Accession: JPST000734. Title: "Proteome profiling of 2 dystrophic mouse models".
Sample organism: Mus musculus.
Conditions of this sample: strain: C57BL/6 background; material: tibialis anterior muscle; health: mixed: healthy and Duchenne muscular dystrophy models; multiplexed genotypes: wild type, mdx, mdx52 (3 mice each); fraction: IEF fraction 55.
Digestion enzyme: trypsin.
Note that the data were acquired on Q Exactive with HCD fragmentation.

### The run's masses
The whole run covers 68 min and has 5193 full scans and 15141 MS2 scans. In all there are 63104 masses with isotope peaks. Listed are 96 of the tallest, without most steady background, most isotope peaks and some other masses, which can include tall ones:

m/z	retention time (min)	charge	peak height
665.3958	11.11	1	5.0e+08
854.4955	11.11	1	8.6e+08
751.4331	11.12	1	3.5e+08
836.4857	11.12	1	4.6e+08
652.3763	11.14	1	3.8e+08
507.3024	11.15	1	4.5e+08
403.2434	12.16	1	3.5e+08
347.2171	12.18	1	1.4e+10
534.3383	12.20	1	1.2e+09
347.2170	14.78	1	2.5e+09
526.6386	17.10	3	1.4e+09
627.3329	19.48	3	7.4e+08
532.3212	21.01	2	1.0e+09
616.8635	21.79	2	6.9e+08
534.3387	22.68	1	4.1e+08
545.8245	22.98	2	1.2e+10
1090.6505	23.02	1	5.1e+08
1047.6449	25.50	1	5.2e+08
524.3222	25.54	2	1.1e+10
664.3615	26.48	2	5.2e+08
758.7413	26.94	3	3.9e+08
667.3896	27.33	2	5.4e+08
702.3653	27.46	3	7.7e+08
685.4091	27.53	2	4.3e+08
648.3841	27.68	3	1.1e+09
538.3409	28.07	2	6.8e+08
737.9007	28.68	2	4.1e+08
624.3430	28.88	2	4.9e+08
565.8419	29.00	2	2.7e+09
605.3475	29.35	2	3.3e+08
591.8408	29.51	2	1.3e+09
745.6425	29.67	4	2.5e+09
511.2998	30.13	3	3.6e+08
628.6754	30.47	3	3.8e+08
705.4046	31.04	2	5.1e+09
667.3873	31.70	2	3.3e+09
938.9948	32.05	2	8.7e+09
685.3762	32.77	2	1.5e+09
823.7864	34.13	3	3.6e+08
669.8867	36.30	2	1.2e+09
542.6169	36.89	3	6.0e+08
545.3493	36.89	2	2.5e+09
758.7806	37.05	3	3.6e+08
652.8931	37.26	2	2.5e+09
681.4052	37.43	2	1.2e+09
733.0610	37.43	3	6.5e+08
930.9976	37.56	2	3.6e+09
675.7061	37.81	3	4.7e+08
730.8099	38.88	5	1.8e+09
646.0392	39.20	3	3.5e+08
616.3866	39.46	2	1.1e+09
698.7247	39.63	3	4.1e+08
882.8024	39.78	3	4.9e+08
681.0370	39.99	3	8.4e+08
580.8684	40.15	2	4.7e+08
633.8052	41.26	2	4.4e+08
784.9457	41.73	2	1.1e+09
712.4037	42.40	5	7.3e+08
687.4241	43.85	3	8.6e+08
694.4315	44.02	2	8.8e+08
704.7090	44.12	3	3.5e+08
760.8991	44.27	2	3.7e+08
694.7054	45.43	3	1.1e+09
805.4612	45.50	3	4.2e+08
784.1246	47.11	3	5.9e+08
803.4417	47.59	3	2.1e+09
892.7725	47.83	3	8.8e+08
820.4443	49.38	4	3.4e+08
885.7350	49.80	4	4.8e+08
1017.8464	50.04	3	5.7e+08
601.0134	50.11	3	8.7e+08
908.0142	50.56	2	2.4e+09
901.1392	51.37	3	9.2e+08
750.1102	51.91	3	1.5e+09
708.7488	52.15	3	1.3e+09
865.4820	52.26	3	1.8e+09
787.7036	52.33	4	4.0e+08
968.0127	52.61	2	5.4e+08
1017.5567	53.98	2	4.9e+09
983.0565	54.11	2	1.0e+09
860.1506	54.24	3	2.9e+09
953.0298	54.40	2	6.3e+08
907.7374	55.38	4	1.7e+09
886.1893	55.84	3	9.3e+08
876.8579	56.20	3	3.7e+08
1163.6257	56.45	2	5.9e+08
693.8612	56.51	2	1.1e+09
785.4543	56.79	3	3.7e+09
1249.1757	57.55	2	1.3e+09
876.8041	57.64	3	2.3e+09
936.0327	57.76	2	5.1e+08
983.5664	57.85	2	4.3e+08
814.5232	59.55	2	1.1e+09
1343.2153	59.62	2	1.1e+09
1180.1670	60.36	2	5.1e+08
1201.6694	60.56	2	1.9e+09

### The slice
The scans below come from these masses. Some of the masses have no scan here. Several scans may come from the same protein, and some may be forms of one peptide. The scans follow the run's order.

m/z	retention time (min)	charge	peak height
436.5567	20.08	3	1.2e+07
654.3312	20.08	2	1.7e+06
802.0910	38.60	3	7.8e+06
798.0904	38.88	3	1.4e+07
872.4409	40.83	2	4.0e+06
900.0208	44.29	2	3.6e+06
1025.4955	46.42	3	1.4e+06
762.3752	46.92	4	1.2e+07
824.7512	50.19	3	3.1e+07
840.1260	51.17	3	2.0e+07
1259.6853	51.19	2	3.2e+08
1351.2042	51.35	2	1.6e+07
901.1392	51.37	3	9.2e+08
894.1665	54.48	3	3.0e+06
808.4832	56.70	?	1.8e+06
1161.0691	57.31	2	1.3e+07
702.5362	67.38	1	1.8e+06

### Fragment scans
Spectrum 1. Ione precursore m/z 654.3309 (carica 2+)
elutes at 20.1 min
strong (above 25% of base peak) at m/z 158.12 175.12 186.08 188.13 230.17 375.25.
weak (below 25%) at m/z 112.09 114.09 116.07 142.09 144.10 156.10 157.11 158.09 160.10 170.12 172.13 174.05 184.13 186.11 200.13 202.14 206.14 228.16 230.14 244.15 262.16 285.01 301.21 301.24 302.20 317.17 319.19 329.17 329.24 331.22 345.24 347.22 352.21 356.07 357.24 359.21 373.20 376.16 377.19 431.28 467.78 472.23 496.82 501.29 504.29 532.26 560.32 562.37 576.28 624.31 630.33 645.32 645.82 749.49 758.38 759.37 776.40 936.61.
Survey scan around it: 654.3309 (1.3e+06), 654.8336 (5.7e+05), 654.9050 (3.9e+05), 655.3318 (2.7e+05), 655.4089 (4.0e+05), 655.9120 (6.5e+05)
Labelled peaks: R-NH3 immonium 112.09; y1-H2O 157.11; y1-NH3 158.09; y1 175.12; intact tag 230.17; a1 301.24; b1 329.24; y2 331.22; b3 501.29; y3-NH3 532.26; b4 630.33; precursor-H2O++ 645.32; precursor-NH3++ 645.82; b5 759.37
Sequence: (+229.16)-VGDEEW(+31.99)RR
Match confidence: probable
Protein: Titin (Ttn, A2ASS6)

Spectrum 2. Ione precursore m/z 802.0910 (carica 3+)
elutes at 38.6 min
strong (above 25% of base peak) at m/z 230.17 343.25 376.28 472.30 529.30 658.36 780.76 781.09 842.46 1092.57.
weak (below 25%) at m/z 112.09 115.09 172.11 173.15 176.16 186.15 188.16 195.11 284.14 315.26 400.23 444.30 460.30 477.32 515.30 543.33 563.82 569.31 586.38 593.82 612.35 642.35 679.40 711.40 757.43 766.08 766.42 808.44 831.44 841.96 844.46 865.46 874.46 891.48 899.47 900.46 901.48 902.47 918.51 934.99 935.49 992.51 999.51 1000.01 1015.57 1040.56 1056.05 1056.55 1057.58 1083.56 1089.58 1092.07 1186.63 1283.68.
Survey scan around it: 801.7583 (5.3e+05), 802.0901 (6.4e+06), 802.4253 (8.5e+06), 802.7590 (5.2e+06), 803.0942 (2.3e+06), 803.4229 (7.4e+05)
Labelled peaks: R-NH3 immonium 112.09; intact tag 230.17; a1 315.26; b1 343.25; y1 376.28; int. VSGR 400.23; a2 444.30; y2-NH3 460.30; b2 472.30; y2 477.32; b8++ 529.30; b3 543.33; b9-NH3++ 569.31; b4 658.36; y3 679.40; b5 757.43; precursor-CH4SO+++ 780.76; precursor-CH4SO+++ M+1 781.09; y4 808.44; b6 844.46; y5-CH4SO 891.48; b7 901.48; b8-NH3 1040.56; b8 1057.58; y7-CH4SO 1089.58; y8-CH4SO 1186.63; y9-CH4SO 1283.68
Sequence: (+229.16)-LEADVSGRPPPTM(+15.99)EW(+15.99)TK(+229.16)
Match confidence: likely
Could also be: (+229.16)-LEADVSGRP(+15.99)PPTMEW(+15.99)TK(+229.16) - unlikely; (+229.16)-LEADVSGRPP(+15.99)PTMEW(+15.99)TK(+229.16) - unlikely; (+229.16)-LEADVSGRPPP(+15.99)TMEW(+15.99)TK(+229.16) - unlikely
The site of the modification is ambiguous.
Protein: Titin (Ttn, A2ASS6)

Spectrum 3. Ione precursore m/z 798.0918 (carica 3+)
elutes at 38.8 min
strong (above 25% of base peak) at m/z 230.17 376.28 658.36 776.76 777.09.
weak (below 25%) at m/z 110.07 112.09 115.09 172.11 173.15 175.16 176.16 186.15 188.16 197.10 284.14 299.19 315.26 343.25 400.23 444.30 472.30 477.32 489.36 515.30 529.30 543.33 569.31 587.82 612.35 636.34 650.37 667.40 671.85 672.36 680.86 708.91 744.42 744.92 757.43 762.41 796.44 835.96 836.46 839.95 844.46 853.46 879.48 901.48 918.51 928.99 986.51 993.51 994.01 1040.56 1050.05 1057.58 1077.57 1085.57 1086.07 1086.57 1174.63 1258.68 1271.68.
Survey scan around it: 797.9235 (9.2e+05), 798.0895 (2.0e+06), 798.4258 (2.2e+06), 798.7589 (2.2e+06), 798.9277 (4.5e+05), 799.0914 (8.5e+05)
Labelled peaks: R-NH3 immonium 112.09; intact tag 230.17; a1 315.26; b1 343.25; y1 376.28; int. VSGR 400.23; a2 444.30; b2 472.30; y2 477.32; b8++ 529.30; b3 543.33; b9-NH3++ 569.31; y3-NH3 650.37; b4 658.36; y3 667.40; b5 757.43; precursor-CH4SO+++ 776.76; precursor-CH4SO+++ M+1 777.09; y4 796.44; b6 844.46; y5-CH4SO 879.48; b7 901.48; b8-NH3 1040.56; b8 1057.58; y7-CH4SO 1077.57; y8-CH4SO 1174.63; y9-CH4SO 1271.68
Sequence: (+229.16)-LEADVSGRPPPTM(+15.99)EW(+3.99)TK(+229.16)
Match confidence: likely
Could also be: (+229.16)-LEADVSGRP(+15.99)PPTMEW(+3.99)TK(+229.16) - unlikely; (+229.16)-LEADVSGRPP(+15.99)PTMEW(+3.99)TK(+229.16) - unlikely; (+229.16)-LEADVSGRPPP(+15.99)TMEW(+3.99)TK(+229.16) - unlikely
The site of the modification is ambiguous.
Protein: Titin (Ttn, A2ASS6)

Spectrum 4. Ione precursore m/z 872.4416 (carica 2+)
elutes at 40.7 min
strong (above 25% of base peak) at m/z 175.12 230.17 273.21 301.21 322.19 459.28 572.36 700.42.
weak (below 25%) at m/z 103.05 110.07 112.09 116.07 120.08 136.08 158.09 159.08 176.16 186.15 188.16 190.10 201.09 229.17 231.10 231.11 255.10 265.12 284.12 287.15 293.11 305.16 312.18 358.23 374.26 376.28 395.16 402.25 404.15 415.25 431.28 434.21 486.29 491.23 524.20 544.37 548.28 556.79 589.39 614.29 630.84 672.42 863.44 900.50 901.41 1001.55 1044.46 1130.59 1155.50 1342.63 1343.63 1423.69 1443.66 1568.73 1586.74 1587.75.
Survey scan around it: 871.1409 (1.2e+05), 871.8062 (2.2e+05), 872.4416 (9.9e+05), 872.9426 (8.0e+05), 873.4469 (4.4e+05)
Labelled peaks: R-NH3 immonium 112.09; F immonium 120.08; Y immonium 136.08; y1-NH3 158.09; int. TG 159.08; y1 175.12; int. E(+14.02)G 201.09; intact tag 230.17; int. TE 231.10; int. EY-CO 265.12; a1 273.21; int. EY 293.11; b1 301.21; y2-NH3 305.16; y2 322.19; a2 374.26; b2 402.25; a3 431.28; b3 459.28; a4 544.37; b4 572.36; y4 614.29; a5 672.42; b5 700.42; precursor-H2O++ 863.44; b7 900.50; y7 901.41; b8 1001.55; y8 1044.46; b9 1130.59; y9-NH3 1155.50; y11 1342.63; y12 1443.66
Sequence: (+229.16)-ATGLQE(+14.02)GTEYEFR
Match confidence: probable
Protein: Titin (Ttn, A2ASS6)

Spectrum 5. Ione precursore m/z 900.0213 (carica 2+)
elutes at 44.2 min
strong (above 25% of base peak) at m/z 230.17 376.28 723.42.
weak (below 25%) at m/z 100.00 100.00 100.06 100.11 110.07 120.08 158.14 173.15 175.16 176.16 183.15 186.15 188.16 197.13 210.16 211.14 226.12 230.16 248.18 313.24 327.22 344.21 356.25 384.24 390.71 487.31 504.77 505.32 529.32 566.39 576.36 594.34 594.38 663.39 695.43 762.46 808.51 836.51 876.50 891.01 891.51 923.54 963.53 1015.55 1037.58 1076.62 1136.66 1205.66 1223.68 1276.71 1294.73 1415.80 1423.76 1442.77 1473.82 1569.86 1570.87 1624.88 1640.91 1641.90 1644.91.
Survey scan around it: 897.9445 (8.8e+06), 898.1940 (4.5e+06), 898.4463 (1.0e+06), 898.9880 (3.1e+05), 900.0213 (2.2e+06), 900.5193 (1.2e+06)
Labelled peaks: int. PI-CO 183.15; int. PI 211.14; intact tag 230.17; b1 327.22; a2 356.25; y1 376.28; b2 384.24; y2-H2O 487.31; y2 505.32; a4 566.39; y3 576.36; b4 594.38; y4 663.39; a5 695.43; b5 723.42; y5 762.46; a6 808.51; b6 836.51; y6 876.50; precursor-H2O++ 891.01; precursor-NH3++ 891.51; b7 923.54; y7 963.53; b8 1037.58; y8 1076.62; b9 1136.66; y9 1205.66; b10 1223.68; b11-H2O 1276.71; b11 1294.73; y11 1415.80; b12 1423.76
Sequence: (+229.16)-PGPIEISNVSAEK(+229.16)
Match confidence: confident
Protein: Titin (Ttn, A2ASS6)

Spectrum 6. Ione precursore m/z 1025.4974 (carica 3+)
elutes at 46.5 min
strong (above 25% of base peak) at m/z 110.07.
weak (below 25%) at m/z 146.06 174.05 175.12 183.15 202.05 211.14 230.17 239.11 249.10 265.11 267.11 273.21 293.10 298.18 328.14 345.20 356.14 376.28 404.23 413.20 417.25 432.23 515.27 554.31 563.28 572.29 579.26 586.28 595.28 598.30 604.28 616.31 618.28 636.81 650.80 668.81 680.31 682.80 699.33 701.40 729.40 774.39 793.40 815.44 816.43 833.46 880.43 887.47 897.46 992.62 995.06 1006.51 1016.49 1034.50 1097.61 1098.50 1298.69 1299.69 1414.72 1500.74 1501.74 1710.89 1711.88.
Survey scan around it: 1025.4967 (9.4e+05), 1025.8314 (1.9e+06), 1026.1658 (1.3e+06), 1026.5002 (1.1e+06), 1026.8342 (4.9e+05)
Labelled peaks: H immonium 110.07; y1 175.12; int. PL-CO 183.15; int. PL 211.14; intact tag 230.17; int. HE-CO 239.11; int. HE-H2O 249.10; int. HE 267.11; int. PLS 298.18; int. W(+31.99)H-CO 328.14; b1 345.20; int. W(+31.99)H 356.14; a2 404.23; int. PLSD 413.20; y3 417.25; b2 432.23; b3-CH4SO 515.27; y4 554.31; b3 579.26; b4-CH4SO 616.31; b8++ 618.28; b4 680.31; b9++ 682.80; b5-CH4SO 729.40; y6 774.39; b5 793.40; b6-CH4SO 816.43; b6 880.43; y7 887.47; b7-CH4SO 1034.50; y9 1097.61; b7 1098.50; y12 1298.69; y12 M+1 1299.69; y14 1500.74; y14 M+1 1501.74; y16 1710.89; y16 M+1 1711.88
Sequence: (+229.16)-DSM(+15.99)TISW(+31.99)HEPLSDGGSPILGYHIER
Match confidence: probable
Protein: Titin (Ttn, A2ASS6)

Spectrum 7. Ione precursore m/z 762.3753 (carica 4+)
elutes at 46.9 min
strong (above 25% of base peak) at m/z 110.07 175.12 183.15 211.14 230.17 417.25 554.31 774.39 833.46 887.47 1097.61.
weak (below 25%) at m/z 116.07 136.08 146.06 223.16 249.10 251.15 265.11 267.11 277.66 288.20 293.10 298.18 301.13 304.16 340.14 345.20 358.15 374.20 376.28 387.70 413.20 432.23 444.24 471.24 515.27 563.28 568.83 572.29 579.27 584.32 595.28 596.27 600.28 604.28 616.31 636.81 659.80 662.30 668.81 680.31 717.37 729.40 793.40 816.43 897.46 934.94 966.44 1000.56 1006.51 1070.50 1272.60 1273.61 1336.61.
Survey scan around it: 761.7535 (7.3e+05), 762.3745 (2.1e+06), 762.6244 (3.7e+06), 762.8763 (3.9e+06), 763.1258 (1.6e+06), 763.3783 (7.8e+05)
Compared with scan 6, this peptide measures about 28.00 Da lighter. The peaks in common include scan 6's b4, b5, y1, y3, y4, y6, y7 and y9. Shifted by that mass, divided by the ion's charge: that scan's b7 to 1070.50, b8++ to 604.28, b9++ to 668.81.
Labelled peaks: H immonium 110.07; Y immonium 136.08; y1 175.12; int. PL-CO 183.15; int. PL 211.14; int. HI-CO 223.16; intact tag 230.17; int. HE-H2O 249.10; int. HI 251.15; int. HE 267.11; y4++ 277.66; int. PLS 298.18; int. YH 301.13; y2 304.16; b1 345.20; int. GYH 358.15; y6++ 387.70; int. PLSD 413.20; y3 417.25; b2 432.23; y7++ 444.24; int. LGYH 471.24; b3-CH4SO 515.27; y4 554.31; b3 579.27; b8-H2O++ 595.28; b8++ 604.28; b4-CH4SO 616.31; b9-H2O++ 659.80; b4-H2O 662.30; b9++ 668.81; b4 680.31; y5 717.37; b5-CH4SO 729.40; y6 774.39; b5 793.40; b6-CH4SO 816.43; y7 887.47; b16-H2O++ 966.44; y8 1000.56; b7-CH4SO 1006.51; b7 1070.50; y9 1097.61; b9-CH4SO 1272.60; b9-CH4SO M+1 1273.61; b9 1336.61
Sequence: (+229.16)-DSM(+15.99)TISW(+3.99)HEPLSDGGSPILGYHIER
Match confidence: probable
Protein: Titin (Ttn, A2ASS6)

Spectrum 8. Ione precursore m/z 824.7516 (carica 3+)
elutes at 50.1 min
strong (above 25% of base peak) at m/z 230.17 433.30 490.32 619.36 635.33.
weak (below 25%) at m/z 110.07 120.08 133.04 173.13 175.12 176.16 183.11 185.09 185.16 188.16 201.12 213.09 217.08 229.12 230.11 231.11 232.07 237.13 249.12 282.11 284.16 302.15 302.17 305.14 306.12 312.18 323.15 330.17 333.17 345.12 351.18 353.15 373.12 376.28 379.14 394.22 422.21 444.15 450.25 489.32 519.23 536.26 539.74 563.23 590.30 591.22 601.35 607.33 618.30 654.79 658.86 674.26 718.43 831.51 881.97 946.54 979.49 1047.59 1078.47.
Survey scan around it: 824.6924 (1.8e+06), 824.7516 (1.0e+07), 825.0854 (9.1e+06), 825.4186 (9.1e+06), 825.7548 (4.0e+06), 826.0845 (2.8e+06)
Labelled peaks: H immonium 110.07; F immonium 120.08; C(cam) immonium 133.04; int. TV-CO 173.13; int. TV-H2O 183.11; int. PD-CO 185.09; int. TV 201.12; int. PD 213.09; int. TD 217.08; int. DL 229.12; intact tag 230.17; int. FT-H2O 231.11; int. C(+57.02)A 232.07; int. HV 237.13; int. FT 249.12; int. TVT-H2O 284.16; int. TVT 302.17; b3-H2O 305.14; b3-NH3 306.12; b3 323.15; int. TDL 330.17; int. NHV 351.18; int. PDC(+57.02) 373.12; y1 376.28; int. C(+57.02)AF 379.14; a4 394.22; b4 422.21; y2 433.30; int. PDC(+57.02)A 444.15; int. HVNV 450.25; y3 490.32; b5-NH3 519.23; b5 536.26; b10++ 539.74; int. PDC(+57.02)AF 591.22; y4-H2O 601.35; a6 607.33; b6-NH3 618.30; y4 619.36; b6 635.33; b12-H2O++ 654.79; y5 718.43; y6 831.51; y7 946.54; y8 1047.59; b10 1078.47
Sequence: ANHVNVPDC(+57.02)AFTVTDLVEGGK(+229.16)
Match confidence: confident
Protein: Titin (Ttn, A2ASS6)

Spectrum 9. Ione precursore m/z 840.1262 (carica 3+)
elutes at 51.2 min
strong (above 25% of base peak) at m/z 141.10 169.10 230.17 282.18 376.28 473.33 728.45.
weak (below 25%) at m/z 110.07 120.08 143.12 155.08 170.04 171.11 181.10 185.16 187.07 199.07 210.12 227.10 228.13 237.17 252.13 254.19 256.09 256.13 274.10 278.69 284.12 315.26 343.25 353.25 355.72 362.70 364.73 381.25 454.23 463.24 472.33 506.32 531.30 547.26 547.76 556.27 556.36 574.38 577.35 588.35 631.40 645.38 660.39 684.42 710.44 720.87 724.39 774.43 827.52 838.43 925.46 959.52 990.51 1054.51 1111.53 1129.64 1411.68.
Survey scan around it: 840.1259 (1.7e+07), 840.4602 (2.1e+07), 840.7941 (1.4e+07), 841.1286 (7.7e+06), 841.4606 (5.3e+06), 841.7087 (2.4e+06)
Labelled peaks: int. PA-CO 141.10; int. GL-CO 143.12; int. PG 155.08; int. PA 169.10; int. GL 171.11; int. EG 187.07; int. EP 227.10; int. GLG 228.13; intact tag 230.17; y2++ 237.17; int. SEG-H2O 256.09; int. PGT 256.13; int. SEG 274.10; y3-H2O++ 278.69; int. PAL 282.18; int. GEP 284.12; a1 315.26; b1 343.25; y5-H2O++ 355.72; y5++ 364.73; y1 376.28; int. PALV 381.25; y2 473.33; b2 506.32; y3-H2O 556.36; y3 574.38; b3 577.35; y4 631.40; b4-CH4SO 660.39; y5-H2O 710.44; b4 724.39; y5 728.45; b5-CH4SO 774.43; y6 827.52; b5 838.43; b6 925.46; b7-CH4SO 990.51; b7 1054.51; b8 1111.53
Sequence: (+229.16)-IYAM(+15.99)NSEGLGEPALVPGTPK(+229.16)
Match confidence: confident
Protein: Titin (Ttn, A2ASS6)

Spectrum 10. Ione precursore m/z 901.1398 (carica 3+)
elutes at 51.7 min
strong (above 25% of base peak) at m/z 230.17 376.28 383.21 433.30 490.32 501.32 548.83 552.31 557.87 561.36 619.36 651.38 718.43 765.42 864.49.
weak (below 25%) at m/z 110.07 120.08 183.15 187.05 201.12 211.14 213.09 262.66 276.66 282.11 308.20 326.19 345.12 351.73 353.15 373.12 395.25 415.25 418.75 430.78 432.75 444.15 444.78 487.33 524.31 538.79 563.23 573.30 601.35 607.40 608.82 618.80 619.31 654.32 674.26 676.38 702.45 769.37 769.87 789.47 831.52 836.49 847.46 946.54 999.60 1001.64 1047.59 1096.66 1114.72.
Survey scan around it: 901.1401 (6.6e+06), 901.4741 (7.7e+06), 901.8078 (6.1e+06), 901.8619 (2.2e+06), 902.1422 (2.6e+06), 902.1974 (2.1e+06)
Against scan 8, this peptide measures about 229.16 Da heavier. The peaks in common include scan 8's y1, y2, y3, y4, y5, y6, y7 and y8. Moved by the same mass, divided by the ion's charge: that scan's b3 to 552.31, b4 to 651.38, b5 to 765.42, b6 to 864.49, b10++ to 654.32.
Labelled peaks: H immonium 110.07; F immonium 120.08; int. TV 201.12; int. PD 213.09; intact tag 230.17; b3++ 276.66; b4++ 326.19; int. PDC(+57.02) 373.12; y1 376.28; b5++ 383.21; b2 415.25; b6++ 432.75; y2 433.30; int. PDC(+57.02)A 444.15; y3 490.32; a3 524.31; b8++ 538.79; b3 552.31; y4-H2O 601.35; b9++ 618.80; b9++ M+1 619.31; y4 619.36; b4 651.38; b10++ 654.32; y5 718.43; b5 765.42; b12-H2O++ 769.37; b12-H2O++ M+1 769.87; y6 831.52; a6 836.49; b6-NH3 847.46; b6 864.49; y7 946.54; y8 1047.59
Sequence: (+229.16)-ANHVNVPDC(+57.02)AFTVTDLVEGGK(+229.16)
Match confidence: confident
Protein: Titin (Ttn, A2ASS6)

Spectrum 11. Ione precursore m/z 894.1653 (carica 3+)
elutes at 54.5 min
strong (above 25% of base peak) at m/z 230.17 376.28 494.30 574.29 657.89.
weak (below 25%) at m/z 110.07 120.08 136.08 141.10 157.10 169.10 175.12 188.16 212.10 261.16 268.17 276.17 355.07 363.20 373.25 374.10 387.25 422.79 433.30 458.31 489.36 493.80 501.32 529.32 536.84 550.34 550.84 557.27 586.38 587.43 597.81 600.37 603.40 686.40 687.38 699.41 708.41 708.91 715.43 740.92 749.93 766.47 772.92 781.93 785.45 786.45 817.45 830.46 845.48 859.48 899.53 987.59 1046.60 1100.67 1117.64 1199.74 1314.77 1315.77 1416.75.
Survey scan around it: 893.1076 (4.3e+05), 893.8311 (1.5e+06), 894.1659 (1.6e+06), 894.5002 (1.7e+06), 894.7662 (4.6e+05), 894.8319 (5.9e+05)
Labelled peaks: F immonium 120.08; y1 175.12; int. PN 212.10; intact tag 230.17; int. FL 261.16; y2 276.17; y3 363.20; b3++ 387.25; b5++ 494.30; b6++ 550.84; y5-NH3 557.27; y5 574.29; b1 587.43; b7++ 600.37; b8++ 657.89; y6 687.38; b9-H2O++ 699.41; b9++ 708.41; b9++ M+1 708.91; b10-H2O++ 772.92; b10++ 781.93; y7 786.45; b11++ 817.45; y8 899.53; b5 987.59; y9 1046.60; b6 1100.67; y10 1117.64; b7 1199.74; b8 1314.77; b8 M+1 1315.77; y13-CH4SO 1416.75
Sequence: (+229.16)-K(+229.16)GQ(+0.98)VDLVDTM(+15.99)AFLVIPNSTR via the M+1 peak
Match confidence: probable
Protein: Titin (Ttn, A2ASS6)

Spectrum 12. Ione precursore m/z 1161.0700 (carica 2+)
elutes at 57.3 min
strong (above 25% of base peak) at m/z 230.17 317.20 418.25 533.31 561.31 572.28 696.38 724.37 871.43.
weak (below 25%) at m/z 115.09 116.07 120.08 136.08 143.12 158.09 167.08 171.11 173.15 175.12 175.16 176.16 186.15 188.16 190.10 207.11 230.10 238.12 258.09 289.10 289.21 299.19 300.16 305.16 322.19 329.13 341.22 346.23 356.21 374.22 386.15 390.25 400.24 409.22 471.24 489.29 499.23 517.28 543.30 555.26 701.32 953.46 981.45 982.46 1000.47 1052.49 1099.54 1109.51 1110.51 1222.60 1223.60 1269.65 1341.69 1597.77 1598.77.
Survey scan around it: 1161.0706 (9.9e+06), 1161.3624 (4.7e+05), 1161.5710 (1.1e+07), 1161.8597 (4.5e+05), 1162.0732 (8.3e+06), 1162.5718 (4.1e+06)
Labelled peaks: F immonium 120.08; Y immonium 136.08; int. GL-CO 143.12; y1-NH3 158.09; int. GL 171.11; y1 175.12; int. PC(+57.02)-CO 230.10; intact tag 230.17; int. PC(+57.02) 258.09; int. C(+57.02)AG 289.10; a1 289.21; int. EGL 300.16; y2-NH3 305.16; b1 317.20; y2 322.19; int. PC(+57.02)A 329.13; int. AGLV 341.22; int. PC(+57.02)AG 386.15; a2 390.25; b2-H2O 400.24; y3 409.22; b2 418.25; int. PC(+57.02)AGL 499.23; a3 533.31; b3-H2O 543.30; y4-NH3 555.26; b3 561.31; y4 572.28; a4 696.38; y5 701.32; b4 724.37; y7 871.43; a6 953.46; b6 981.45; y8-H2O 982.46; y8 1000.47; b7 1052.49; y9 1099.54; b8 1109.51; b8 M+1 1110.51; b9 1222.60; b9 M+1 1223.60; y11 1269.65; y14 1597.77; y14 M+1 1598.77
Sequence: (+229.16)-STE(+14.02)YPC(+57.02)AGLVEGLEYSFR
Match confidence: probable
Protein: Titin (Ttn, A2ASS6)

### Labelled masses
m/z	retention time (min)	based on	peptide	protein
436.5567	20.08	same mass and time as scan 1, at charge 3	(+229.16)-VGDEEW(+31.99)RR	Ttn
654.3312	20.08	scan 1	(+229.16)-VGDEEW(+31.99)RR	Ttn
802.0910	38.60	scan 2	(+229.16)-LEADVSGRPPPTM(+15.99)EW(+15.99)TK(+229.16) (site uncertain)	Ttn
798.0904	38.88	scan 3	(+229.16)-LEADVSGRPPPTM(+15.99)EW(+3.99)TK(+229.16) (site uncertain)	Ttn
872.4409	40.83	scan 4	(+229.16)-ATGLQE(+14.02)GTEYEFR	Ttn
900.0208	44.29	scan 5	(+229.16)-PGPIEISNVSAEK(+229.16)	Ttn
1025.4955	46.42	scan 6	(+229.16)-DSM(+15.99)TISW(+31.99)HEPLSDGGSPILGYHIER	Ttn
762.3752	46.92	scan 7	(+229.16)-DSM(+15.99)TISW(+3.99)HEPLSDGGSPILGYHIER	Ttn
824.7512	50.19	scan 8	ANHVNVPDC(+57.02)AFTVTDLVEGGK(+229.16)	Ttn
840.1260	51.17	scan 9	(+229.16)-IYAM(+15.99)NSEGLGEPALVPGTPK(+229.16)	Ttn
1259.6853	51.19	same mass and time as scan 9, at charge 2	(+229.16)-IYAM(+15.99)NSEGLGEPALVPGTPK(+229.16)	Ttn
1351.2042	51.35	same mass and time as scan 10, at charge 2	(+229.16)-ANHVNVPDC(+57.02)AFTVTDLVEGGK(+229.16)	Ttn
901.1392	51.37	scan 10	(+229.16)-ANHVNVPDC(+57.02)AFTVTDLVEGGK(+229.16)	Ttn
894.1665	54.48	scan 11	(+229.16)-K(+229.16)GQ(+0.98)VDLVDTM(+15.99)AFLVIPNSTR via the M+1 peak	Ttn
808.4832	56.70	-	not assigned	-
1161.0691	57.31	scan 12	(+229.16)-STE(+14.02)YPC(+57.02)AGLVEGLEYSFR	Ttn
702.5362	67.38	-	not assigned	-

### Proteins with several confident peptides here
- Scans 1, 2, 3, 4, 5, 6, 7, 8, 9, 10, 11 and 12: 9 peptides of Titin (Ttn, A2ASS6). These scans cover residues 18943-18950, 20440-20459, 20937-20954, 21338-21350, 22112-22132, 22265-22277, 23062-23086, 23270-23286 and 23620-23639 of its 35213 residues.